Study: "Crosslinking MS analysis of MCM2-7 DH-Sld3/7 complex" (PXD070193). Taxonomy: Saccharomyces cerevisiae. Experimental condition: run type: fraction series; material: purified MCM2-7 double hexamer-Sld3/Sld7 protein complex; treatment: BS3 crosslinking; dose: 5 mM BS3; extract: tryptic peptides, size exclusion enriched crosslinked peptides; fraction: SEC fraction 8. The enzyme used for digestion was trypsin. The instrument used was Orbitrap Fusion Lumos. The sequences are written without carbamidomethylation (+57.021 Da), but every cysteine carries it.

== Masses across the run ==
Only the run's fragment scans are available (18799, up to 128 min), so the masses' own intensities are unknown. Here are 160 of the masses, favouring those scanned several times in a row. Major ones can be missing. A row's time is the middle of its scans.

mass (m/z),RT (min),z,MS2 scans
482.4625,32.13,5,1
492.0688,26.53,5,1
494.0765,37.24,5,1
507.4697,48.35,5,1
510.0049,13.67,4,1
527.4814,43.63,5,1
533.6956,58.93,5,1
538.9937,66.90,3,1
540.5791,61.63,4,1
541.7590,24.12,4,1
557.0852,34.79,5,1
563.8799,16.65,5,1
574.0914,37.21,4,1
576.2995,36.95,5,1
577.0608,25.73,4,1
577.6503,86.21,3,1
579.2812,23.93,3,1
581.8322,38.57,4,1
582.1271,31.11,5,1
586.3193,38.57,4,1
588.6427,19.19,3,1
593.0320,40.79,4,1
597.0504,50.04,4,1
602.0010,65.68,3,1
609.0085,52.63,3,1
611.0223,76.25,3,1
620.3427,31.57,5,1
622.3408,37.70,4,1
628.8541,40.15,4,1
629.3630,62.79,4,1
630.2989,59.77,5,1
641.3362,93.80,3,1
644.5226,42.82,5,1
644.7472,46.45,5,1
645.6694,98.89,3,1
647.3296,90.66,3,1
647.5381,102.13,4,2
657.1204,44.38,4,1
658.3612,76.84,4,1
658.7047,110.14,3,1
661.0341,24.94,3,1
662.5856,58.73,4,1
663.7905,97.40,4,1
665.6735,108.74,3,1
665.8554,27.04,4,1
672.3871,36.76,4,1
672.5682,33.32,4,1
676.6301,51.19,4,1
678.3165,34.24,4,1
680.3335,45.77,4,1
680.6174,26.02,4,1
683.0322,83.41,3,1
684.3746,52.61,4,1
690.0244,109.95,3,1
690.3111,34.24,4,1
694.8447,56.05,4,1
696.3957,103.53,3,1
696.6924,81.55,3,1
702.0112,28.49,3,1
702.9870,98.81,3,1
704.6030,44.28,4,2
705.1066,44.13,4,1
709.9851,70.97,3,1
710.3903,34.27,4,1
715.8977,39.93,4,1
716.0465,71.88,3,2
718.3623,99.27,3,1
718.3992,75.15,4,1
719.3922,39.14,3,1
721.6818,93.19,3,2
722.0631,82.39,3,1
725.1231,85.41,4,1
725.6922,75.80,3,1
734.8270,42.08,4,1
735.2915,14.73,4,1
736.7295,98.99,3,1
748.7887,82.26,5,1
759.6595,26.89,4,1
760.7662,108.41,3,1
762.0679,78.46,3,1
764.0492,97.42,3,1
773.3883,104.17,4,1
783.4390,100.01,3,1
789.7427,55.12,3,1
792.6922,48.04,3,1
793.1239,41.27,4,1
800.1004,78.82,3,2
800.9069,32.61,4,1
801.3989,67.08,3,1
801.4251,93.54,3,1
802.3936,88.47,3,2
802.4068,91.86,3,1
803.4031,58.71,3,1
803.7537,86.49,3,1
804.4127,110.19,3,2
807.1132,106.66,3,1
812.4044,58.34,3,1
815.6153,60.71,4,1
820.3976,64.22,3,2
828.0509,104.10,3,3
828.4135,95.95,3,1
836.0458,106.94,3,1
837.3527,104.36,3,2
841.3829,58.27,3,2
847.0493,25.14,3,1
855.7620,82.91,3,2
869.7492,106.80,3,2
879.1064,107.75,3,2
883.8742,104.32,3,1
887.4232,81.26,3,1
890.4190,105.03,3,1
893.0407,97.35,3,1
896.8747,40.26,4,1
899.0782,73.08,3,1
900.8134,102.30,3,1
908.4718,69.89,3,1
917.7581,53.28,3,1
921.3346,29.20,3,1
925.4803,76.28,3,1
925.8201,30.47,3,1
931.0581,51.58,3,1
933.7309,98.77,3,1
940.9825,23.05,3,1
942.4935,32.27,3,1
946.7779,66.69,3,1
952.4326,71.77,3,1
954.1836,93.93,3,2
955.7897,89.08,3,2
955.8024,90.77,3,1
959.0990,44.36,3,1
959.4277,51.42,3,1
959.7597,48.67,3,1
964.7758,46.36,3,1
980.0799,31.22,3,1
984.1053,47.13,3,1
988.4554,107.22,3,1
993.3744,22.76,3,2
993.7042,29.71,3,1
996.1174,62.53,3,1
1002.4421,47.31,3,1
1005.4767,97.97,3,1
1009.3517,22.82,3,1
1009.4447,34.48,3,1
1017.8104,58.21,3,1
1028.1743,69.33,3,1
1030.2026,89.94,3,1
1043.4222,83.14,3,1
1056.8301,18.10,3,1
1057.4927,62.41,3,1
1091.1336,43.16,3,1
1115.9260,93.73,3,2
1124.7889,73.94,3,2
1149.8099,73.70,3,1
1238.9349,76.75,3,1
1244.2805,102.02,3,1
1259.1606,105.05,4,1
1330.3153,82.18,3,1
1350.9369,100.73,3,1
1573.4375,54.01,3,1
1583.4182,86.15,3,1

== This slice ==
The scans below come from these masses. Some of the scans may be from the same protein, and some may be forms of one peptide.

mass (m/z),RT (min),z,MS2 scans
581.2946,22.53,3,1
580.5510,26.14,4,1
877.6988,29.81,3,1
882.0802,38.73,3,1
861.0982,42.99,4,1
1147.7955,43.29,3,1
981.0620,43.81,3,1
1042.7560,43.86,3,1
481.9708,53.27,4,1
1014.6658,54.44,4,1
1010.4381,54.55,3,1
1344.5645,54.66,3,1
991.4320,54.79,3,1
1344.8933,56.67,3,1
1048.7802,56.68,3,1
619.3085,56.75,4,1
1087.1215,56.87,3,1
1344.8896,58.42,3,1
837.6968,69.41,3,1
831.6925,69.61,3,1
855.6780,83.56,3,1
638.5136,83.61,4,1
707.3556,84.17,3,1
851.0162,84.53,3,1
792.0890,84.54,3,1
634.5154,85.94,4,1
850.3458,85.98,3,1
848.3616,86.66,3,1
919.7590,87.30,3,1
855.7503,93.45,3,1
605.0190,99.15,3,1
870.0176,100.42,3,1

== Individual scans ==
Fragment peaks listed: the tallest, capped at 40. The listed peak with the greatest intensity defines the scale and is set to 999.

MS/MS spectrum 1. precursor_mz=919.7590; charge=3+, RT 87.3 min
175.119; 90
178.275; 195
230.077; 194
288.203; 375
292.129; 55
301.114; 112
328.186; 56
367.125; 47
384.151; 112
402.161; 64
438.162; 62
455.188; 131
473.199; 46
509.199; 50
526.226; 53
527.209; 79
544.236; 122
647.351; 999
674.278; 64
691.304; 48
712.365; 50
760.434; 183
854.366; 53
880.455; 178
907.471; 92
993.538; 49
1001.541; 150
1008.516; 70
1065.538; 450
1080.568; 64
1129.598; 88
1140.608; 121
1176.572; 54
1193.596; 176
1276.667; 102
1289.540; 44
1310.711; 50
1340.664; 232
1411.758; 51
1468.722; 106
Possible peptides:
#1 DNATAAFYASNYQFQGTM[+15.9949]IPFDLR - high, 99%
From: Origin recognition complex subunit 4 (ORC4, P54791)
Annotated peaks:
175.119,y1
230.077,b2
288.203,y2
292.129,internal YQ
301.114,b3
384.151,b4-H2O
402.161,b4
455.188,b5-H2O
473.199,b5
526.226,b6-H2O
527.209,b6-NH3
544.236,b6
647.351,y5
674.278,b7-NH3
691.304,b7
760.434,y6
854.366,b8
907.471,y7
1001.541,y9-CH4SO
1008.516,y8
1065.538,y9
1129.598,y10-CH4SO
1176.572,y10-NH3
1193.596,y10
1276.667,y11-CH4SO
1289.540,b12
1340.664,y11
1468.722,y12

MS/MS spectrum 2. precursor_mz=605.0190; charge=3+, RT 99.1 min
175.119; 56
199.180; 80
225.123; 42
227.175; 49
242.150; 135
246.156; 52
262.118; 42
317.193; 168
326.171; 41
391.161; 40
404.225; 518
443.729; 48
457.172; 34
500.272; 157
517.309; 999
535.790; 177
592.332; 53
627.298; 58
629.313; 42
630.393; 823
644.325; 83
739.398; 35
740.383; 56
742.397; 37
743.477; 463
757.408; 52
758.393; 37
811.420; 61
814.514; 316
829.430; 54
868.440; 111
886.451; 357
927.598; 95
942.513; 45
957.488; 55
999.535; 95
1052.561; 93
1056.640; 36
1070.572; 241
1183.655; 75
Possible peptides:
#1 LQSLSDLELAILISAAR - high, 99%
From: Origin recognition complex subunit 4 (ORC4, P54791)
Annotated peaks:
175.119,y1
199.180,internal IL-CO
225.123,b2-NH3
227.175,internal IL
242.150,b2
246.156,y2
317.193,y3
404.225,y4
517.309,y5
627.298,b6-NH3
630.393,y6
644.325,b6
739.398,b7-H2O
740.383,b7-NH3
743.477,y7
757.408,b7
814.514,y8
868.440,b8-H2O
886.451,b8
927.598,y9
999.535,b9
1052.561,b10-H2O
1056.640,y10
1070.572,b10
1183.655,b11

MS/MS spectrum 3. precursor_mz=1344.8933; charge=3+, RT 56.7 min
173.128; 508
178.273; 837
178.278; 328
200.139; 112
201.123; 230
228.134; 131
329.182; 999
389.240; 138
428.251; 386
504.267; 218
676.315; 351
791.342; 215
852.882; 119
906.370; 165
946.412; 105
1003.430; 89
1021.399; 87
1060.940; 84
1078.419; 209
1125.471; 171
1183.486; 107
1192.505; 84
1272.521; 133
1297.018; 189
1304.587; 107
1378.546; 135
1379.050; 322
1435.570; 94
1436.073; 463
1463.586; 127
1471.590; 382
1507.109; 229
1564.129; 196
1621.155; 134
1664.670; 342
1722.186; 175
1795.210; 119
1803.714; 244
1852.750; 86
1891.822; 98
Possible peptides:
#1 SIQVYNSNNAAN[+0.9840]YNDDQDDADERDLLGDDDGDDLEK - medium, 65%
#2 SIQVYNSNNAANYNDDQ[+0.9840]DDADERDLLGDDDGDDLEK - very low, 25%
From: DNA replication licensing factor MCM3 (MCM3, P24279)
Annotated peaks for the first candidate:
173.128,a2
200.139,internal QV-CO
201.123,b2
228.134,internal QV
329.182,b3
389.240,y3
428.251,b4
504.267,y4
676.315,y6
791.342,y7
852.882,y15(2+)
906.370,y8
1003.430,y18(2+)
1021.399,y9
1060.940,y19(2+)
1078.419,y10
1297.018,y23(2+)
1304.587,y12
1378.546,y24(2+)
1379.050,y24(2+) iso1
1436.073,y25(2+)
1471.590,y26(2+)
1507.109,y27(2+)
1621.155,y29(2+)
1664.670,y30(2+)
1852.750,y33(2+)

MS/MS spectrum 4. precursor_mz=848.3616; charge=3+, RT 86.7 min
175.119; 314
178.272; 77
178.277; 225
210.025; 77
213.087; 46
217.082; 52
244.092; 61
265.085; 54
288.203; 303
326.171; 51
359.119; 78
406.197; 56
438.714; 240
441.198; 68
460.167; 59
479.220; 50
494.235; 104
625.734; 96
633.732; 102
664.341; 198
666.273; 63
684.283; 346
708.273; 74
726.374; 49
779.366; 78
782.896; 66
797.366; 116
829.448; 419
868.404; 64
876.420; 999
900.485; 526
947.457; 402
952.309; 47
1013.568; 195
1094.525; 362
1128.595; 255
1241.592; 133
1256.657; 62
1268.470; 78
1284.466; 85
Possible peptides:
#1 M[+31.9898]EGSTGFDGDATTFFAPDAVFGDR - very low, 30%
From: DNA replication licensing factor MCM3 (MCM3, P24279), if the peptide is right
Annotated peaks:
175.119,y1
213.087,internal PD
244.092,internal GDA
265.085,a2
359.119,internal DGDA
438.714,y8(2+)
494.235,y4
664.341,y6
779.366,y7
876.420,y8
947.457,y9
1094.525,y10
1241.592,y11
1284.466,b13-H2O

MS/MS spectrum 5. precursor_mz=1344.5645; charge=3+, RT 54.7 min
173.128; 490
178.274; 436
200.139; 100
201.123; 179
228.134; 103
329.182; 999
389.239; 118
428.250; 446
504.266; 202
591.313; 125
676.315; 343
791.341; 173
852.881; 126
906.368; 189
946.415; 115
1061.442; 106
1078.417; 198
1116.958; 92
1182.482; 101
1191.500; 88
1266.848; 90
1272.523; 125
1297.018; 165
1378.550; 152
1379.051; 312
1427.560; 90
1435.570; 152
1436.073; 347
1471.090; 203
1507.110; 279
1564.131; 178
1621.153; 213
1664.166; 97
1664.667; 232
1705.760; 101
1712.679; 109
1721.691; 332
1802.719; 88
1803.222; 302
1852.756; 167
Possible peptides:
#1 SIQVYNSNNAANYNDDQDDADERDLLGDDDGDDLEK - high, 99%
From: DNA replication licensing factor MCM3 (MCM3, P24279)
Annotated peaks:
173.128,a2
200.139,internal QV-CO
201.123,b2
228.134,internal QV
329.182,b3
389.239,y3
428.250,b4
504.266,y4
591.313,b5
676.315,y6
791.341,y7
852.881,y15(2+)
906.368,y8
1078.417,y10
1182.482,y21(2+)
1191.500,y11
1297.018,y23(2+)
1378.550,y24(2+)
1379.051,y24(2+) iso1
1435.570,y25(2+)
1436.073,y25(2+) iso1
1471.090,y26(2+)
1664.166,y30(2+)
1664.667,y30(2+) iso1
1712.679,y31-NH3(2+)
1802.719,y32(2+)
1803.222,y32(2+) iso1

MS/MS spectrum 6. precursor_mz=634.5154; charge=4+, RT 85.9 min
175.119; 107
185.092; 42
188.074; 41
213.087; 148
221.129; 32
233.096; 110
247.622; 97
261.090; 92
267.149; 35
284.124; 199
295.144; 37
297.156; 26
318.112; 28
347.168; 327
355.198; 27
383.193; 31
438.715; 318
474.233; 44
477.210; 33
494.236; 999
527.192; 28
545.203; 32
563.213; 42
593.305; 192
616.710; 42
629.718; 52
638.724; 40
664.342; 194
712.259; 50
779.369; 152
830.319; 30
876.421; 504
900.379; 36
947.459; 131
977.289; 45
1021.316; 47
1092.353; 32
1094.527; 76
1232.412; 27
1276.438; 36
Possible peptides:
#1 MEGSTGFDGDATTFFAPDAVFGDR, carrying an aluminium ion in place of three protons (+23.958 Da) at an undetermined site - fairly high, 90%
From: DNA replication licensing factor MCM3 (MCM3, P24279)
Annotated peaks:
175.119,y1
185.092,internal PD-CO
213.087,internal PD
233.096,a2
247.622,y4(2+)
261.090,b2
267.149,internal FF-CO
284.124,internal APD
295.144,internal FF
297.156,y5(2+)
318.112,b3
347.168,y3
383.193,internal PDAV
438.715,y8(2+)
474.233,y9(2+)
477.210,y4-NH3
494.236,y4
545.203,b6-H2O
563.213,b6
593.305,y5
664.342,y6
779.369,y7
876.421,y8
947.459,y9
1021.316,b10
1092.353,b11
1094.527,y10
1276.438,b13-H2O

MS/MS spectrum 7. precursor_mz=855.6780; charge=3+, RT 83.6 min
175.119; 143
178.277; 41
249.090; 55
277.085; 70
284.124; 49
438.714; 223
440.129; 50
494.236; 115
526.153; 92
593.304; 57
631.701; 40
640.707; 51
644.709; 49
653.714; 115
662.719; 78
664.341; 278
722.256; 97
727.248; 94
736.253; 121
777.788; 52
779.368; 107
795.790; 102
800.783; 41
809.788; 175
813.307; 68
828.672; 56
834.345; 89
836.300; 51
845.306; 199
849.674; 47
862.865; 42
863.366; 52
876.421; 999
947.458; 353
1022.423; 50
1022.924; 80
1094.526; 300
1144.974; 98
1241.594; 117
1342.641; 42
Possible peptides: no confident match

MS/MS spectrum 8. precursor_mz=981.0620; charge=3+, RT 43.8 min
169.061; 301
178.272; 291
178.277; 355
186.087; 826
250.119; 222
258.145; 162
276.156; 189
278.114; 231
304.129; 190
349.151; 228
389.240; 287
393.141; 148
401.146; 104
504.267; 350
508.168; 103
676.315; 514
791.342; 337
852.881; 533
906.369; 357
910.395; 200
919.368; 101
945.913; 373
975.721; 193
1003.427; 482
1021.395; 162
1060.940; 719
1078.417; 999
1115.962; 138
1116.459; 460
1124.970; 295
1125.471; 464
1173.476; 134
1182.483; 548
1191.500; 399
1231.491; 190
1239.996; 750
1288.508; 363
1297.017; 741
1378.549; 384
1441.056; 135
Compared with scan 5, the neutral mass is about 1090.51 Da lighter. Shared peaks include scan 5's y7, y8, y10, y11, y15(2+), y21(2+), y23(2+) and y24(2+).
Possible peptides:
#1 ANYNDDQDDADERDLLGDDDGDDLEK - high, 99%
From: DNA replication licensing factor MCM3 (MCM3, P24279)
Annotated peaks:
169.061,b2-NH3
186.087,b2
250.119,internal NY-CO
258.145,y2-H2O
276.156,y2
278.114,internal NY
349.151,b3
389.240,y3
393.141,internal YND
504.267,y4
508.168,internal YNDD
676.315,y6
791.342,y7
852.881,y15(2+)
906.369,y8
910.395,y16(2+)
919.368,y24(3+)
945.913,y17(2+)
1003.427,y18(2+)
1021.395,y9
1060.940,y19(2+)
1078.417,y10
1115.962,y20-H2O(2+)
1116.459,y20-NH3(2+)
1124.970,y20(2+)
1125.471,y20(2+) iso1
1182.483,y21(2+)
1191.500,y11
1231.491,y22-NH3(2+)
1239.996,y22(2+)
1288.508,y23-NH3(2+)
1297.017,y23(2+)
1378.549,y24(2+)

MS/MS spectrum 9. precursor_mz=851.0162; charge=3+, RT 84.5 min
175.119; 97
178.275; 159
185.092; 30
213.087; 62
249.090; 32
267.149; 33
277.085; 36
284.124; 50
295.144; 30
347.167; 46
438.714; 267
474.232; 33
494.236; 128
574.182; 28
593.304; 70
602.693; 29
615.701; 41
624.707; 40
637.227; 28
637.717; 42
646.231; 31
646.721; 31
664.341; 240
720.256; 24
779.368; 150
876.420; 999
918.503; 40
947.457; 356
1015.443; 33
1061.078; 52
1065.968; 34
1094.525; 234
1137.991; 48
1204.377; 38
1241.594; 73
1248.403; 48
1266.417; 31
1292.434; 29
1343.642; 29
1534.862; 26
Compared with scan 6, the neutral mass is about 15.99 Da heavier. Recurring here: that scan's y5, y6, y7, y8, y8(2+), y9, y9(2+) and y10. Shifted by that mass: that scan's b2 to 277.085.
Possible peptides:
#1 M[+15.9949]EGSTGFDGDATTFFAPDAVFGDR with an aluminium ion in place of three protons (+23.958 Da); the site is not settled - fairly high, 90%
From: DNA replication licensing factor MCM3 (MCM3, P24279)
Annotated peaks:
175.119,y1
213.087,b2-CH4SO
249.090,a2
267.149,internal FF-CO
277.085,b2
284.124,internal APD
295.144,internal FF
347.167,y3
438.714,y8(2+)
474.232,y9(2+)
494.236,y4
593.304,y5
664.341,y6
779.368,y7
876.420,y8
947.457,y9
1094.525,y10
1241.594,y11
1292.434,b13-H2O

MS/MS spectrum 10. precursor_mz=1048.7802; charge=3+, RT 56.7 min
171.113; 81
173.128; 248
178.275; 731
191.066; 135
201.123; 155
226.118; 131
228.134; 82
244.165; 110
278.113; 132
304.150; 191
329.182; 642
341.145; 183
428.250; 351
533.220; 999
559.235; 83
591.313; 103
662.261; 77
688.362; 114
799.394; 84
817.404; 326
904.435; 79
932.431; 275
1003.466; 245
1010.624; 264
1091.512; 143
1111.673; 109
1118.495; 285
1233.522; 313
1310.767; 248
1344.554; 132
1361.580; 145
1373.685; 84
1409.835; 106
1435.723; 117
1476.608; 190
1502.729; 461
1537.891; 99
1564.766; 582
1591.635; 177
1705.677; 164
Relative to scan 5, this peptide measures about 887.35 Da lighter. Recurring here: scan 5's b2, b3, b4 and b5. Shifted by that mass: that scan's y10 to 191.066 (y2 here), y11 to 304.150 (y3 here).
Possible peptides:
#1 SIQVYNSNNAANYNDDQDDADERDLLGD - high, 99%
From: DNA replication licensing factor MCM3 (MCM3, P24279)
Annotated peaks:
171.113,internal LG
173.128,a2
191.066,y2
201.123,b2
228.134,internal QV
278.113,internal YN
304.150,y3
329.182,b3
428.250,b4
591.313,b5
688.362,y6
799.394,y7-H2O
817.404,y7
932.431,y8
1003.466,y9
1091.512,b10
1118.495,y10
1233.522,y11
1344.554,y12-NH3
1361.580,y12
1476.608,y13
1591.635,y14
1705.677,y15

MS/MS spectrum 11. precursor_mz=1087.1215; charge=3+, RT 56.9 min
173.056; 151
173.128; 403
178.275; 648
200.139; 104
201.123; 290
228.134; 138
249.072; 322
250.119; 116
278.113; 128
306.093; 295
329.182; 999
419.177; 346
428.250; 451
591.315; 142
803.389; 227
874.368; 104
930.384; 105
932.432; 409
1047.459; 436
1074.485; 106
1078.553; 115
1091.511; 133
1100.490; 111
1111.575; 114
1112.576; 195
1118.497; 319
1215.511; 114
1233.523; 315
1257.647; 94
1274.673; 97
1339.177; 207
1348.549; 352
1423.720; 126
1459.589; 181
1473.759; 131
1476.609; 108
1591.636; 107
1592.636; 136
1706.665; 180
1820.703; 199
Relative to scan 10, this peptide measures about 115.02 Da heavier. The peaks in common include that scan's b2, b3, b4, b5 and b10. Shifted by that mass: scan 10's y2 to 306.093 (y3 here), y3 to 419.177 (y4 here), y6 to 803.389 (y7 here), y7 to 932.432 (y8 here), y8 to 1047.459 (y9 here).
Possible peptides:
#1 SIQVYNSNNAANYNDDQDDADERDLLGDD - high, 99%
From: DNA replication licensing factor MCM3 (MCM3, P24279)
Annotated peaks:
173.056,internal GD
173.128,a2
200.139,internal QV-CO
201.123,b2
228.134,internal QV
249.072,y2
250.119,internal YN-CO
278.113,internal YN
306.093,y3
329.182,b3
419.177,y4
428.250,b4
591.315,b5
803.389,y7
932.432,y8
1047.459,y9
1074.485,b10-NH3
1091.511,b10
1100.490,y10-H2O
1118.497,y10
1215.511,y11-H2O
1233.523,y11
1348.549,y12
1459.589,y13-NH3
1476.609,y13
1591.636,y14
1592.636,y14 iso1
1706.665,y15
1820.703,y16

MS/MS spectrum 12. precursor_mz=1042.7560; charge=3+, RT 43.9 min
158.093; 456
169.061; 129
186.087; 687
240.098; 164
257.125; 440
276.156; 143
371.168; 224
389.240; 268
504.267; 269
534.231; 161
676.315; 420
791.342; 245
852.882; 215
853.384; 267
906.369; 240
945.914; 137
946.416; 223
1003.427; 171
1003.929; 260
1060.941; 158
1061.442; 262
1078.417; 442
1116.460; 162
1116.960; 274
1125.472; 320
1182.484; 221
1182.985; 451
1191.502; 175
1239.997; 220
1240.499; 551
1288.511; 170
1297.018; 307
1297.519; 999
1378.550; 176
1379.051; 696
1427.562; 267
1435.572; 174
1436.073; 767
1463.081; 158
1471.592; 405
Compared with scan 8, this peptide measures about 185.08 Da heavier. Recurring here: that scan's y15(2+), y17(2+), y18(2+), y19(2+), y21(2+), y22(2+), y23(2+) and y24(2+). Moved by the same mass: scan 8's b2 to 371.168 (b4 here), b3 to 534.231 (b5 here).
Possible peptides:
#1 NAANYNDDQDDADERDLLGDDDGDDLEK - high, 99%
From: DNA replication licensing factor MCM3 (MCM3, P24279)
Annotated peaks:
158.093,a2
169.061,b2-NH3
186.087,b2
240.098,b3-NH3
257.125,b3
276.156,y2
371.168,b4
389.240,y3
504.267,y4
534.231,b5
676.315,y6
791.342,y7
852.882,y15(2+)
853.384,y15(2+) iso1
906.369,y8
945.914,y17(2+)
946.416,y17(2+) iso1
1003.427,y18(2+)
1003.929,y18(2+) iso1
1060.941,y19(2+)
1061.442,y19(2+) iso1
1078.417,y10
1116.460,y20-NH3(2+)
1116.960,y20-NH3(2+) iso1
1182.484,y21(2+)
1182.985,y21(2+) iso1
1191.502,y11
1239.997,y22(2+)
1240.499,y22(2+) iso1
1288.511,y23-NH3(2+)
1297.018,y23(2+)
1378.550,y24(2+)
1435.572,y25(2+)

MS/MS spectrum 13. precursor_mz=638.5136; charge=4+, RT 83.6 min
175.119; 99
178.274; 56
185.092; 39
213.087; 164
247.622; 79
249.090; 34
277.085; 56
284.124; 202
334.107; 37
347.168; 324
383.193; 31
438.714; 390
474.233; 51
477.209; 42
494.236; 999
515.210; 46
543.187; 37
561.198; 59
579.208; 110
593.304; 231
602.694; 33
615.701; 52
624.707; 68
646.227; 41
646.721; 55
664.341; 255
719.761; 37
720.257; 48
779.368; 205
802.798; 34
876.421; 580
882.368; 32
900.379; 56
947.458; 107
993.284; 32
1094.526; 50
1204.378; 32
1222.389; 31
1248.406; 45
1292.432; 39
Same neutral mass as scan 9, at another charge. A modification may sit on another residue here, which would move the fragments between the two sites. Shared peaks include scan 9's y5, y6, y7, y8, y8(2+), y9, y9(2+) and y10.
Possible peptides:
#1 M[+15.9949]EGSTGFDGDATTFFAPDAVFGDR + an aluminium ion in place of three protons (+23.958 Da) (site open) - fairly high, 90%
From: DNA replication licensing factor MCM3 (MCM3, P24279)
Annotated peaks:
175.119,y1
213.087,b2-CH4SO
247.622,y4(2+)
249.090,a2
277.085,b2
284.124,internal APD
334.107,b3
347.168,y3
383.193,internal PDAV
438.714,y8(2+)
474.233,y9(2+)
477.209,y4-NH3
494.236,y4
515.210,b6-CH4SO
561.198,b6-H2O
579.208,b6
593.304,y5
664.341,y6
779.368,y7
876.421,y8
947.458,y9
1094.526,y10
1292.432,b13-H2O

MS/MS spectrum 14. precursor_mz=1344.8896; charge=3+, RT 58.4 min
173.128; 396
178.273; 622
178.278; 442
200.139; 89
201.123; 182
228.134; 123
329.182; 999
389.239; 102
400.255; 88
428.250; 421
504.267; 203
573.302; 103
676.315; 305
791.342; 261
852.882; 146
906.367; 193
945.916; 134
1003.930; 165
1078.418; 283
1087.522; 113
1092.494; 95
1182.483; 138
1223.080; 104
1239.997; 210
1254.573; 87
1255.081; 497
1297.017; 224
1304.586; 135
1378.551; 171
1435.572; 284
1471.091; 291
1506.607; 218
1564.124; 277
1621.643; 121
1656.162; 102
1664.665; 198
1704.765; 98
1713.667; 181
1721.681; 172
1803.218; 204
Relative to scan 5, this peptide measures about 0.98 Da heavier. The peaks in common include that scan's y8, y10, y15(2+), y21(2+), y23(2+), y24(2+), y25(2+) and y26(2+). Shifted by that mass, divided by the ion's charge: that scan's y30(2+) to 1664.665, y32(2+) to 1803.218.
Possible peptides:
#1 SIQVYNSNN[+0.9840]AANYNDDQDDADERDLLGDDDGDDLEK - fairly high, 85%
#2 SIQVYNSN[+0.9840]NAANYNDDQDDADERDLLGDDDGDDLEK - very low, 10%
From: DNA replication licensing factor MCM3 (MCM3, P24279)
Annotated peaks for the first candidate:
173.128,a2
200.139,internal QV-CO
201.123,b2
228.134,internal QV
329.182,b3
389.239,y3
400.255,a4
428.250,b4
504.267,y4
573.302,b5-H2O
676.315,y6
791.342,y7
852.882,y15(2+)
906.367,y8
945.916,y17(2+)
1078.418,y10
1092.494,b10
1182.483,y21(2+)
1239.997,y22(2+)
1297.017,y23(2+)
1304.586,y12
1378.551,y24(2+)
1435.572,y25(2+)
1471.091,y26(2+)
1506.607,y27(2+)
1664.665,y30(2+)
1704.765,y15
1721.681,y31(2+)
1803.218,y32(2+)

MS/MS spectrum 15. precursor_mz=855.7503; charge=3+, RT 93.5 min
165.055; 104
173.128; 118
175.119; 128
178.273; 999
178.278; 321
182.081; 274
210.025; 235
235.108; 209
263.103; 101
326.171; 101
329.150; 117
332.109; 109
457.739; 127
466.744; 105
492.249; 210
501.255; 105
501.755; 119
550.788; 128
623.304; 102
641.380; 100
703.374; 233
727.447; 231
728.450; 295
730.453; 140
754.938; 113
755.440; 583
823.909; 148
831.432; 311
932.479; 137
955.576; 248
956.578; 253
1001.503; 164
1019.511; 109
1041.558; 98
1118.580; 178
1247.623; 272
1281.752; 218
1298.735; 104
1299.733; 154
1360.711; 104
Possible peptides:
#1 RTLSSSAQTSVEIDSLFEGIDFY - fairly high, 90%
From: Heat shock protein SSA1 (SSA1, P10591) (or a close relative)
Annotated peaks:
182.081,y1
329.150,y2
457.739,b9-H2O(2+)
466.744,b9(2+)
501.255,b10-H2O(2+)
501.755,b10-H2O(2+) iso1
550.788,b11-H2O(2+)
703.374,b7
831.432,b8
932.479,b9
1001.503,b10-H2O
1019.511,b10
1118.580,b11
1247.623,b12
1360.711,b13

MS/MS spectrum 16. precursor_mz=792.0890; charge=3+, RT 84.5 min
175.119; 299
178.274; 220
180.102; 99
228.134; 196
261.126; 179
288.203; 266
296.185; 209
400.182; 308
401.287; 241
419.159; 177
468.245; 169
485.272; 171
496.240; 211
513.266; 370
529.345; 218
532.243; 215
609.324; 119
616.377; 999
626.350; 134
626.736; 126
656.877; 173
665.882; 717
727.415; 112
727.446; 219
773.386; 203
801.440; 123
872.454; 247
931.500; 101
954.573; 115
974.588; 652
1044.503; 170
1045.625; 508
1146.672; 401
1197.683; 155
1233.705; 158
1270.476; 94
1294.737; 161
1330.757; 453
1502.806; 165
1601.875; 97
Possible peptides: no peptide assigned

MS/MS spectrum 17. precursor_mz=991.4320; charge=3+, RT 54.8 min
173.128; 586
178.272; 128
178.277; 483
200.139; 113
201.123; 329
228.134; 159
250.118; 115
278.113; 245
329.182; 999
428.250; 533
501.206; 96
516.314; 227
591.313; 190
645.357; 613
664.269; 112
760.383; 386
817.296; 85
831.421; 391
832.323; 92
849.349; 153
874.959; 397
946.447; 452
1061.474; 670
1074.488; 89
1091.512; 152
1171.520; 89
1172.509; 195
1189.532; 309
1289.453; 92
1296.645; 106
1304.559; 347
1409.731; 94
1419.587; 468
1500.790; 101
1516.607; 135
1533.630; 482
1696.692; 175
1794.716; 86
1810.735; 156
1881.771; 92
Against scan 10, the neutral mass is about 172.04 Da lighter. Recurring here: scan 10's b2, b3, b4, b5 and b10. Moved by the same mass: scan 10's y6 to 516.314 (y4 here), y7 to 645.357 (y5 here), y8 to 760.383 (y6 here), y9 to 831.421 (y7 here), y10 to 946.447 (y8 here).
Possible peptides:
#1 SIQVYNSNNAANYNDDQDDADERDLL - high, 99%
From: DNA replication licensing factor MCM3 (MCM3, P24279)
Annotated peaks:
173.128,a2
200.139,internal QV-CO
201.123,b2
228.134,internal QV
250.118,internal YN-CO
278.113,internal YN
329.182,b3
428.250,b4
516.314,y4
591.313,b5
645.357,y5
760.383,y6
831.421,y7
946.447,y8
1061.474,y9
1074.488,b10-NH3
1091.512,b10
1171.520,y10-H2O
1172.509,y10-NH3
1189.532,y10
1304.559,y11
1419.587,y12
1516.607,y13-NH3
1533.630,y13
1696.692,y14
1810.735,y15
1881.771,y16

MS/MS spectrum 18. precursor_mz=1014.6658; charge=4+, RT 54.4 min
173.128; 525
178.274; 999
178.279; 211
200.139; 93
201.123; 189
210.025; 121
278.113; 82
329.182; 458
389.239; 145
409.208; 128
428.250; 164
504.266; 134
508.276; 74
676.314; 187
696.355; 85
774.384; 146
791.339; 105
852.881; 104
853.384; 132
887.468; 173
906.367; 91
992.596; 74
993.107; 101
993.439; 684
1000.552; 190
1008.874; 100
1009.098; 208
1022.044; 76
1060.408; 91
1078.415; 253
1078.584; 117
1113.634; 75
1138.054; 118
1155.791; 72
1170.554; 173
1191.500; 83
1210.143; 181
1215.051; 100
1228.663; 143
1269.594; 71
Possible peptides:
#1 SIQVYNSNNAANYNDDQDDADERDLLGDDDGDDLEK with an aluminium ion in place of three protons (+23.958 Da); the site is not settled - low, 40%
From: DNA replication licensing factor MCM3 (MCM3, P24279), if the peptide is right
Annotated peaks:
173.128,a2
201.123,b2
278.113,internal YN
329.182,b3
389.239,y3
428.250,b4
504.266,y4
676.314,y6
774.384,b7-H2O
791.339,y7
852.881,y15(2+)
853.384,y15(2+) iso1
906.367,y8
1060.408,y10-H2O
1078.415,y10
1191.500,y11
1210.143,y32(3+)

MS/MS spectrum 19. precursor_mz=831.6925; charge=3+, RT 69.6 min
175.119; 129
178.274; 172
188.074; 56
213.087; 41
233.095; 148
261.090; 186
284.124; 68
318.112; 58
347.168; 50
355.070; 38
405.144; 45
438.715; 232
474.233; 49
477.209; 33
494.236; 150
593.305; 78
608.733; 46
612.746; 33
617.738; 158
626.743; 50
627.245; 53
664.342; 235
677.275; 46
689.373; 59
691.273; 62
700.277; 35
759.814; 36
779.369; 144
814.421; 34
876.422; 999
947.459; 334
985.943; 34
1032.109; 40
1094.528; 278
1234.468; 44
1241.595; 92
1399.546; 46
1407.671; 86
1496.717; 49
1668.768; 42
Possible peptides:
#1 MEGSTGFDGDAT[-18.0106]TFFAPDAVFGDR - low, 45%
#2 MEGSTGFDGDATT[-18.0106]FFAPDAVFGDR - low, 45%
From: DNA replication licensing factor MCM3 (MCM3, P24279)
Annotated peaks for the first candidate:
175.119,y1
213.087,internal PD
233.095,a2
261.090,b2
284.124,internal APD
318.112,b3
347.168,y3
405.144,b4
438.715,y8(2+)
474.233,y9(2+)
477.209,y4-NH3
494.236,y4
593.305,y5
664.342,y6
779.369,y7
876.422,y8
947.459,y9
1094.528,y10
1234.468,b13-H2O
1241.595,y11
1399.546,b14
1407.671,y13-H2O
1496.717,y14
1668.768,y16

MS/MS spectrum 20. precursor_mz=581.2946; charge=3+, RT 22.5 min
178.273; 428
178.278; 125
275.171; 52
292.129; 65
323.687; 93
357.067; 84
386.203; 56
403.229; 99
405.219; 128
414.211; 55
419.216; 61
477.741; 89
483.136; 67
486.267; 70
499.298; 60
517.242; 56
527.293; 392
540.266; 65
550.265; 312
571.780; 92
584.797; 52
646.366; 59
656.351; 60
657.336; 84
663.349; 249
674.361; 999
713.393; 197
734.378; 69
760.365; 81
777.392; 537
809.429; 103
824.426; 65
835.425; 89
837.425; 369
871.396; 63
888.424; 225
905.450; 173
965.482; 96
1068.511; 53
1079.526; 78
Possible peptides:
#1 QREIFYQNLM[+15.9949]QQK - high, 99%
From: 6-phosphofructo-2-kinase 1 (PFK26, P40433)
Annotated peaks:
275.171,y2
292.129,internal YQ
386.203,y3-NH3
403.229,y3
414.211,b3
419.216,b6(2+)
486.267,y4-CH4SO
499.298,a4
517.242,internal LM[+15.9949]QQ
527.293,b4
540.266,b8(2+)
550.265,y4
646.366,a5
656.351,b5-H2O
657.336,b5-NH3
663.349,y5
674.361,b5
713.393,y6-CH4SO
760.365,y6-NH3
777.392,y6
809.429,a6
837.425,b6
888.424,y7-NH3
905.450,y7
965.482,b7
1068.511,y8
1079.526,b8

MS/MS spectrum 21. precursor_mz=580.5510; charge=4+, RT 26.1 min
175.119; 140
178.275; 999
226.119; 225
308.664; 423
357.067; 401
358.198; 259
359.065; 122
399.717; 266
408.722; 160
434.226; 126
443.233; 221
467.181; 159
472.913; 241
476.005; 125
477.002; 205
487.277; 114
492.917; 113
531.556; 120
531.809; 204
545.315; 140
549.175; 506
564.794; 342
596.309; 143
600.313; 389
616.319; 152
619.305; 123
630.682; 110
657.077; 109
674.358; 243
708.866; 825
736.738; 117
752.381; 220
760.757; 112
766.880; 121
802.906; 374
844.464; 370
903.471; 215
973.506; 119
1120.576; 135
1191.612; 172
Possible peptides:
#1 HLVHEVTSPQAFEGLENAGRK - high, 99%
From: 3-isopropylmalate dehydratase (LEU1, P07264)
Annotated peaks:
226.119,internal PQ
308.664,b5(2+)
358.198,b6(2+)
399.717,b7-H2O(2+)
408.722,b7(2+)
443.233,b8-H2O(2+)
472.913,y13(3+)
487.277,b4
545.315,y5
564.794,b10(2+)
596.309,y11(2+)
600.313,b11(2+)
616.319,b5
674.358,y6
708.866,y13(2+)
752.381,y14(2+)
766.880,b14(2+)
802.906,y15(2+)
844.464,y8
903.471,b8
973.506,y9
1120.576,y10
1191.612,y11

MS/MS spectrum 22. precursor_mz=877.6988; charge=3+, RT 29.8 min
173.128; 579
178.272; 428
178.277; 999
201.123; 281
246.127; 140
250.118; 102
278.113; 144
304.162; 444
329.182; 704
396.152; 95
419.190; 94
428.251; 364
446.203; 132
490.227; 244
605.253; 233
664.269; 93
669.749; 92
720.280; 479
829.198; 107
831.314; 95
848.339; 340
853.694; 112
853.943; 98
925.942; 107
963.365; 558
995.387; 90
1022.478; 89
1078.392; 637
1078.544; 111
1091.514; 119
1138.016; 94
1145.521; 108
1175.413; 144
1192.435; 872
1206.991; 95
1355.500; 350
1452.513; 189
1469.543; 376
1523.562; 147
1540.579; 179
Compared with scan 17, this peptide measures about 341.20 Da lighter. Shared peaks include that scan's b2, b3, b4 and b10. Moved by the same mass: that scan's y5 to 304.162 (y2 here), y6 to 419.190 (y3 here), y7 to 490.227 (y4 here), y8 to 605.253 (y5 here), y9 to 720.280 (y6 here).
Possible peptides:
#1 SIQVYNSNNAANYNDDQDDADER - high, 99%
From: DNA replication licensing factor MCM3 (MCM3, P24279)
Annotated peaks:
173.128,a2
201.123,b2
250.118,internal YN-CO
278.113,internal YN
304.162,y2
329.182,b3
419.190,y3
428.251,b4
490.227,y4
605.253,y5
720.280,y6
831.314,y7-NH3
848.339,y7
963.365,y8
1078.392,y9
1091.514,b10
1145.521,b11-NH3
1175.413,y10-NH3
1192.435,y10
1206.991,y21-H2O(2+)
1355.500,y11
1452.513,y12-NH3
1469.543,y12
1523.562,y13-NH3
1540.579,y13

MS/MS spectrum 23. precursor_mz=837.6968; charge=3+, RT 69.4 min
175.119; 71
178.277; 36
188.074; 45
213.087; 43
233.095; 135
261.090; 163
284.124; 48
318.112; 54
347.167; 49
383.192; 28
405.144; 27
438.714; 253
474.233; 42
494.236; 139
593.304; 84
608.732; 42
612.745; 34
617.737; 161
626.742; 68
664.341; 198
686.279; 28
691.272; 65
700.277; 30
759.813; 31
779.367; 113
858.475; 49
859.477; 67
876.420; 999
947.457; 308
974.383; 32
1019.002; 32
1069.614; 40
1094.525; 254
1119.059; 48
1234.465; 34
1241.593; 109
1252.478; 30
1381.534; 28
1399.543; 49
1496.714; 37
Compared with scan 6, the neutral mass is about 23.96 Da lighter. Recurring here: that scan's y5, y6, y7, y8, y8(2+), y9, y9(2+) and y10.
Possible peptides:
#1 MEGSTGFDGDATTFFAPDAVFGDR - high, 99%
From: DNA replication licensing factor MCM3 (MCM3, P24279)
Annotated peaks:
175.119,y1
213.087,internal PD
233.095,a2
261.090,b2
284.124,internal APD
318.112,b3
347.167,y3
383.192,internal PDAV
405.144,b4
438.714,y8(2+)
474.233,y9(2+)
494.236,y4
593.304,y5
664.341,y6
779.367,y7
876.420,y8
947.457,y9
1094.525,y10
1241.593,y11
1252.478,b13-H2O
1399.543,b14-H2O
1496.714,y14-H2O

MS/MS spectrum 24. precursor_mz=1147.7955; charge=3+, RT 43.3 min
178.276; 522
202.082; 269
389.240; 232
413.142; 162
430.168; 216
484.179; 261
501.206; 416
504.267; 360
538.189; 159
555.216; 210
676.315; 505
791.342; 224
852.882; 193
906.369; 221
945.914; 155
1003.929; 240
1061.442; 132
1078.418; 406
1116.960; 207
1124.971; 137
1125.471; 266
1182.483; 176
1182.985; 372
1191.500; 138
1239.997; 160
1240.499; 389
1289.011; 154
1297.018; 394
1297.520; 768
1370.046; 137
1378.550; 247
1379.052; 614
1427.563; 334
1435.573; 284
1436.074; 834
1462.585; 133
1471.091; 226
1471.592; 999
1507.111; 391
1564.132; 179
Against scan 12, this peptide measures about 315.12 Da heavier. The peaks in common include that scan's y8, y11, y15(2+), y17(2+), y22(2+), y23(2+), y24(2+) and y25(2+). Shifted by that mass: scan 12's b2 to 501.206 (b5 here).
Possible peptides:
#1 NSNNAANYNDDQDDADERDLLGDDDGDDLEK - high, 99%
From: DNA replication licensing factor MCM3 (MCM3, P24279)
Annotated peaks:
202.082,b2
389.240,y3
413.142,b4-NH3
430.168,b4
484.179,b5-NH3
501.206,b5
504.267,y4
555.216,b6-NH3
676.315,y6
791.342,y7
852.882,y15(2+)
906.369,y8
945.914,y17(2+)
1078.418,b10
1124.971,y20(2+)
1125.471,y20(2+) iso1
1182.483,b21(2+)
1182.985,b21(2+) iso1
1191.500,y11
1239.997,y22(2+)
1240.499,y22(2+) iso1
1297.018,y23(2+)
1297.520,y23(2+) iso1
1370.046,y24-NH3(2+)
1378.550,y24(2+)
1379.052,y24(2+) iso1
1435.573,y25(2+)
1436.074,y25(2+) iso1
1462.585,y26-NH3(2+)
1471.091,y26(2+)

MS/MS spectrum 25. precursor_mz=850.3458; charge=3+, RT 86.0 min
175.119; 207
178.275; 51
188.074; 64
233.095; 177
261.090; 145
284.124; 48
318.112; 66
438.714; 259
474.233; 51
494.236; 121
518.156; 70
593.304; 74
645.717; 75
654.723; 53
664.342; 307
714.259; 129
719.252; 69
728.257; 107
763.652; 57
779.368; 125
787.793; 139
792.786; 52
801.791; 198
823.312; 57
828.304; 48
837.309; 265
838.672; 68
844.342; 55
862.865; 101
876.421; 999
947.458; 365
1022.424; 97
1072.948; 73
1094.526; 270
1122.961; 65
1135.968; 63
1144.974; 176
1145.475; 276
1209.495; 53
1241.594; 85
Relative to scan 23, the neutral mass is about 37.95 Da heavier. The peaks in common include that scan's y6, y7, y8, y8(2+), y9, y9(2+), y10 and y11.
Possible peptides:
#1 MEGSTGFDGDATTFFAPDAVFGDR with a calcium ion in place of two protons (+37.947 Da); the site is not settled - fairly high, 90%
From: DNA replication licensing factor MCM3 (MCM3, P24279)
Annotated peaks:
175.119,y1
233.095,a2
261.090,b2
284.124,internal APD
318.112,b3
438.714,y8(2+)
474.233,y9(2+)
494.236,y4
593.304,y5
664.342,y6
763.652,y22(3+)
779.368,y7
844.342,parent-H2O(3+)
862.865,y16(2+)
876.421,y8
947.458,y9
1022.424,y19(2+)
1072.948,y20(2+)
1094.526,y10
1135.968,y22-H2O(2+)
1144.974,y22(2+)
1145.475,y22(2+) iso1
1209.495,y23(2+)
1241.594,y11

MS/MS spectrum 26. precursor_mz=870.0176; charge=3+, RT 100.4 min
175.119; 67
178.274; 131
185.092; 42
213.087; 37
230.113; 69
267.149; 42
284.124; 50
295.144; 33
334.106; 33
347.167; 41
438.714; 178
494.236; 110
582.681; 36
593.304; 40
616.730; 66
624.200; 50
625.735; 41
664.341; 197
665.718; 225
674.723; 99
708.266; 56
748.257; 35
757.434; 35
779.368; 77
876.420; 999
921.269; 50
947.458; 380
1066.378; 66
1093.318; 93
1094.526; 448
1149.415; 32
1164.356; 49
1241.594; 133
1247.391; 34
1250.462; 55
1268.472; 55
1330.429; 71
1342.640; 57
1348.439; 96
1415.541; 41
Possible peptides:
#1 M[+15.9949]EGS[+79.9663]TGFDGDATTFFAPDAVFGDR selected as M+1 - medium, 70%
#2 M[+15.9949]EGST[+79.9663]GFDGDATTFFAPDAVFGDR selected as M+1 - very low, 30%
From: DNA replication licensing factor MCM3 (MCM3, P24279)
Annotated peaks for the first candidate:
175.119,y1
213.087,b2-CH4SO
267.149,internal FF-CO
284.124,internal APD
295.144,internal FF
334.106,b3
347.167,y3
438.714,y8(2+)
494.236,y4
593.304,y5
664.341,y6
708.266,b7-H3PO4
779.368,y7
876.420,y8
921.269,b8
947.458,y9
1066.378,b11-H3PO4
1093.318,b10
1094.526,y10
1164.356,b11
1241.594,y11
1247.391,b12-H2O
1268.472,b13-H3PO4
1342.640,y12
1348.439,b13-H2O
1415.541,b14-H3PO4

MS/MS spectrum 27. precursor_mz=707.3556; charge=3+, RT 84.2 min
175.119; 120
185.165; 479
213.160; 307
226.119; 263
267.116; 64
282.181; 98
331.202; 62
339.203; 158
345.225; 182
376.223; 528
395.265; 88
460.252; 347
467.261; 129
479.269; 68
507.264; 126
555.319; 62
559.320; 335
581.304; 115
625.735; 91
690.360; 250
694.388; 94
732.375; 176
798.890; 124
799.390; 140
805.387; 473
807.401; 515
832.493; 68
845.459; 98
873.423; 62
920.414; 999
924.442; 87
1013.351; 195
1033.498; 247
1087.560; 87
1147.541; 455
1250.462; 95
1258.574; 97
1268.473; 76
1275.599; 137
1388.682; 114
Possible peptides:
#1 VIYMPQIQNLDDMVDAVR - high, 99%
From: Origin recognition complex subunit 4 (ORC4, P54791)
Annotated peaks:
175.119,y1
185.165,a2
213.160,b2
226.119,internal PQ
339.203,internal PQI
345.225,y3
376.223,b3
460.252,y4
467.261,internal PQIQ
479.269,a4
507.264,b4
559.320,y5
581.304,internal PQIQN
690.360,y6
694.388,internal PQIQNL
732.375,b6
798.890,y14-NH3(2+)
799.390,y14-NH3(2+) iso1
805.387,y7
807.401,y14(2+)
845.459,b7
920.414,y8
1033.498,y9
1087.560,b9
1147.541,y10
1258.574,y11-NH3
1275.599,y11
1388.682,y12

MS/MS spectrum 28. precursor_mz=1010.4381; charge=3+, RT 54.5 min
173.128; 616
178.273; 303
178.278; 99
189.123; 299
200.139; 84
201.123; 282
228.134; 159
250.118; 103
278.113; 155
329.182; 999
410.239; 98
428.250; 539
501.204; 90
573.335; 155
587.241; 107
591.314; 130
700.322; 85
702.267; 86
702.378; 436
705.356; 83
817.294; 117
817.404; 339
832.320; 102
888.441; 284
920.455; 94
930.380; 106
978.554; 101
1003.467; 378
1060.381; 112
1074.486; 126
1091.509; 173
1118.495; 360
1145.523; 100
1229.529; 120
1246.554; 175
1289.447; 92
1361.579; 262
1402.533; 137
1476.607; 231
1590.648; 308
Against scan 17, this peptide measures about 57.02 Da heavier. The peaks in common include scan 17's b2, b3, b4, b5 and b10. Shifted by that mass: that scan's y4 to 573.335 (y5 here), y5 to 702.378 (y6 here), y6 to 817.404 (y7 here), y7 to 888.441 (y8 here), y8 to 1003.467 (y9 here).
Possible peptides:
#1 SIQVYNSNNAANYNDDQDDADERDLLG - high, 99%
From: DNA replication licensing factor MCM3 (MCM3, P24279)
Annotated peaks:
173.128,a2
189.123,y2
200.139,internal QV-CO
201.123,b2
228.134,internal QV
250.118,internal YN-CO
278.113,internal YN
329.182,b3
410.239,b4-H2O
428.250,b4
573.335,y5
591.314,b5
702.378,y6
705.356,b6
817.404,y7
888.441,y8
1003.467,y9
1074.486,b10-NH3
1091.509,b10
1118.495,y10
1145.523,b11-NH3
1229.529,y11-NH3
1246.554,y11
1361.579,y12
1476.607,y13
1590.648,y14

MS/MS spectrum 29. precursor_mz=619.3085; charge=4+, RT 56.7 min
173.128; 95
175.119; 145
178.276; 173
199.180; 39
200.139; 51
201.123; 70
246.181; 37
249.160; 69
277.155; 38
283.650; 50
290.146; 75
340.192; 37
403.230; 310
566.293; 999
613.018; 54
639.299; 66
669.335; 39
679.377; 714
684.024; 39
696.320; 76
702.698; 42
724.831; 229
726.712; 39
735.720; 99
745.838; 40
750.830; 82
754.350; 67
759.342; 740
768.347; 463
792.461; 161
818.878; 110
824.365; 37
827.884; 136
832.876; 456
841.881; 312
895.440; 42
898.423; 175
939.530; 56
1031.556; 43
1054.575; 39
Possible peptides:
#1 VFDAHVVHQDENGSFLLYIDR - high, 99%
From: 3-isopropylmalate dehydratase (LEU1, P07264)
Annotated peaks:
175.119,y1
249.160,internal LY-CO
277.155,internal LY
283.650,y4(2+)
290.146,y2
340.192,y5(2+)
403.230,y3
566.293,y4
639.299,b11(2+)
669.335,b6
679.377,y5
696.320,b12(2+)
724.831,b13(2+)
759.342,b14-H2O(2+)
768.347,b14(2+)
792.461,y6
832.876,b15-H2O(2+)
841.881,b15(2+)
898.423,b16(2+)
939.530,y7

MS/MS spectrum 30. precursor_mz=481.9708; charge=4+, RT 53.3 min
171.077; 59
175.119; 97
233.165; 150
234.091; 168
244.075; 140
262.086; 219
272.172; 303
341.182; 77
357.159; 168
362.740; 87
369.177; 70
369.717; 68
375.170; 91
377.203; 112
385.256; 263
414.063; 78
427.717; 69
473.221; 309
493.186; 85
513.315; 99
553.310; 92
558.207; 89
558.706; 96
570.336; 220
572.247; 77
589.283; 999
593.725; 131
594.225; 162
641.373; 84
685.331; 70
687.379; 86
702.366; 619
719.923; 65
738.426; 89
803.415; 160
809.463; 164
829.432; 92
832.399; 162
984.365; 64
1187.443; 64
Possible peptides: no reliable match

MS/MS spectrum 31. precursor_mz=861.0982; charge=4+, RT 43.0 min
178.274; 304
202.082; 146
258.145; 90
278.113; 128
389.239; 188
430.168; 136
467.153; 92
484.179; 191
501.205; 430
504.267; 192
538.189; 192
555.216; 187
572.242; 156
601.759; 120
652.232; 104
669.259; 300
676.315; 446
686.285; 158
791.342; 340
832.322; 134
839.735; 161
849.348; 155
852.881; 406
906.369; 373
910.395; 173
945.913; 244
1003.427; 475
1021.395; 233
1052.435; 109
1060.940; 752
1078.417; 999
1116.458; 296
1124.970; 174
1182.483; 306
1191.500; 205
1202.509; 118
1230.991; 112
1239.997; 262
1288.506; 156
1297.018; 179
Same neutral mass as scan 24, in a different charge state and at about the same time. Recurring here: that scan's y7, y8, y11, y15(2+), y17(2+), y20(2+), y22(2+) and y23(2+).
Possible peptides:
#1 NSNNAANYNDDQDDADERDLLGDDDGDDLEK - high, 99%
From: DNA replication licensing factor MCM3 (MCM3, P24279)
Annotated peaks:
202.082,b2
258.145,y2-H2O
278.113,internal NY
389.239,y3
430.168,b4
484.179,b5-NH3
501.205,b5
504.267,y4
555.216,b6-NH3
572.242,b6
669.259,b7-NH3
676.315,y6
686.285,b7
791.342,y7
832.322,b8-NH3
849.348,b8
852.881,y15(2+)
906.369,y8
910.395,y16(2+)
945.913,y17(2+)
1003.427,y18(2+)
1021.395,y9
1052.435,y19-NH3(2+)
1060.940,y19(2+)
1078.417,b10
1116.458,y20-NH3(2+)
1124.970,y20(2+)
1182.483,b21(2+)
1191.500,y11
1230.991,y22-H2O(2+)
1239.997,y22(2+)
1288.506,y23-NH3(2+)
1297.018,y23(2+)

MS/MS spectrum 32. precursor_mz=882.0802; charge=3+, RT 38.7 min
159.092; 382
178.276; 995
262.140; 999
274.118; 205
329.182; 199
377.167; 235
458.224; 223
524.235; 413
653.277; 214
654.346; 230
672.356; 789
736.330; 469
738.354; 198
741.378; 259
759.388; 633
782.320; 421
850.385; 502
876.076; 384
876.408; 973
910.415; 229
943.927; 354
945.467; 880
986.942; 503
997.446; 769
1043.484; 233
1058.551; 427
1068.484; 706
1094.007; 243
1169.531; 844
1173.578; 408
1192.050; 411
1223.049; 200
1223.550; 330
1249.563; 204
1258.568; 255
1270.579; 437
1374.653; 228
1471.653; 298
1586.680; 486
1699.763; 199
Possible peptides:
#1 KAEETISWLDSNTTASKEEFDDK - high, 99%
From: Heat shock protein SSA1 (SSA1, P10591)
Annotated peaks:
159.092,W immonium
262.140,y2
274.118,internal SW
329.182,b3
377.167,y3
458.224,b4
524.235,y4
653.277,y5
654.346,b6-H2O
672.356,b6
736.330,y13(2+)
738.354,b13(2+)
741.378,b7-H2O
759.388,b7
782.320,y6
850.385,y15(2+)
876.076,parent-H2O(3+)
876.408,parent-NH3(3+)
910.415,y7
945.467,b8
986.942,y17(2+)
997.446,y8
1043.484,y18(2+)
1058.551,b9
1068.484,y9
1094.007,y19(2+)
1169.531,y10
1173.578,b10
1192.050,b21(2+)
1223.049,y21(2+)
1223.550,y21(2+) iso1
1249.563,b22(2+)
1258.568,y22(2+)
1270.579,y11
1374.653,b12
1471.653,y13
1586.680,y14
1699.763,y15

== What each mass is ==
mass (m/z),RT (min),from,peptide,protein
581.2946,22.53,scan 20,QREIFYQNLM[+15.9949]QQK,PFK26
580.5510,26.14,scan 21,HLVHEVTSPQAFEGLENAGRK,LEU1
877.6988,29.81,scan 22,SIQVYNSNNAANYNDDQDDADER,MCM3
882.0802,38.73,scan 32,KAEETISWLDSNTTASKEEFDDK,SSA1
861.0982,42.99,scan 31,NSNNAANYNDDQDDADERDLLGDDDGDDLEK,MCM3
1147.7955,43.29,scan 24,NSNNAANYNDDQDDADERDLLGDDDGDDLEK,MCM3
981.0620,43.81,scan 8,ANYNDDQDDADERDLLGDDDGDDLEK,MCM3
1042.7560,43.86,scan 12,NAANYNDDQDDADERDLLGDDDGDDLEK,MCM3
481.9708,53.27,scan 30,no label,-
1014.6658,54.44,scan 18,"SIQVYNSNNAANYNDDQDDADERDLLGDDDGDDLEK plus an aluminium ion in place of three protons (+23.958 Da), site not determined (only a guess)","MCM3, if the peptide is right"
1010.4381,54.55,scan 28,SIQVYNSNNAANYNDDQDDADERDLLG,MCM3
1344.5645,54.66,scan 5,SIQVYNSNNAANYNDDQDDADERDLLGDDDGDDLEK,MCM3
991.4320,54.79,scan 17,SIQVYNSNNAANYNDDQDDADERDLL,MCM3
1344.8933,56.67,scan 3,SIQVYNSNNAAN[+0.9840]YNDDQDDADERDLLGDDDGDDLEK (site uncertain),MCM3
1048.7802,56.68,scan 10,SIQVYNSNNAANYNDDQDDADERDLLGD,MCM3
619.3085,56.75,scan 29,VFDAHVVHQDENGSFLLYIDR,LEU1
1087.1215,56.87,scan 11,SIQVYNSNNAANYNDDQDDADERDLLGDD,MCM3
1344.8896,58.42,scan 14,SIQVYNSNN[+0.9840]AANYNDDQDDADERDLLGDDDGDDLEK (site uncertain),MCM3
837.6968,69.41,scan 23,MEGSTGFDGDATTFFAPDAVFGDR,MCM3
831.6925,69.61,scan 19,MEGSTGFDGDAT[-18.0106]TFFAPDAVFGDR (site uncertain),MCM3
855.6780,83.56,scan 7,no label,-
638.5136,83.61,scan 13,"M[+15.9949]EGSTGFDGDATTFFAPDAVFGDR and an aluminium ion in place of three protons (+23.958 Da), position not fixed by the fragments",MCM3
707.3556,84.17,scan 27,VIYMPQIQNLDDMVDAVR,ORC4
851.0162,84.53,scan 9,"M[+15.9949]EGSTGFDGDATTFFAPDAVFGDR plus an aluminium ion in place of three protons (+23.958 Da), site not determined",MCM3
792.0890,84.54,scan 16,no label,-
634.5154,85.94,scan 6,MEGSTGFDGDATTFFAPDAVFGDR + an aluminium ion in place of three protons (+23.958 Da) (site open),MCM3
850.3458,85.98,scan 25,MEGSTGFDGDATTFFAPDAVFGDR with a calcium ion in place of two protons (+37.947 Da); the site is not settled,MCM3
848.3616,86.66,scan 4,M[+31.9898]EGSTGFDGDATTFFAPDAVFGDR (only a guess),"MCM3, if the peptide is right"
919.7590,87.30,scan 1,DNATAAFYASNYQFQGTM[+15.9949]IPFDLR,ORC4
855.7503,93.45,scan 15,RTLSSSAQTSVEIDSLFEGIDFY,SSA1 (or a close relative)
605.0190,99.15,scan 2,LQSLSDLELAILISAAR,ORC4
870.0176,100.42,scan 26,M[+15.9949]EGS[+79.9663]TGFDGDATTFFAPDAVFGDR selected as M+1 (site uncertain),MCM3

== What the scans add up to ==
- Scans 1, 2 and 27: 3 peptides of Origin recognition complex subunit 4 (ORC4, P54791). These scans cover residues 272-289, 380-396 and 479-502 of its 529 residues.
- Scans 3, 5, 6, 8, 9, 10, 11, 12, 13, 14, 17, 19, 22, 23, 24, 25, 26, 28 and 31: 10 peptides of DNA replication licensing factor MCM3 (MCM3, P24279). These scans cover residues 1-24 and 44-79 of its 971 residues. Scans 4 and 18 may belong here too.
- Scans 15 and 32: 2 peptides of Heat shock protein SSA1 (SSA1, P10591). These scans cover residues 269-291 and 568-590 of its 642 residues. 1 of the peptides could also come from a close relative.
- Scans 21 and 29: 2 peptides of 3-isopropylmalate dehydratase (LEU1, P07264). These scans cover residues 16-57 of its 779 residues.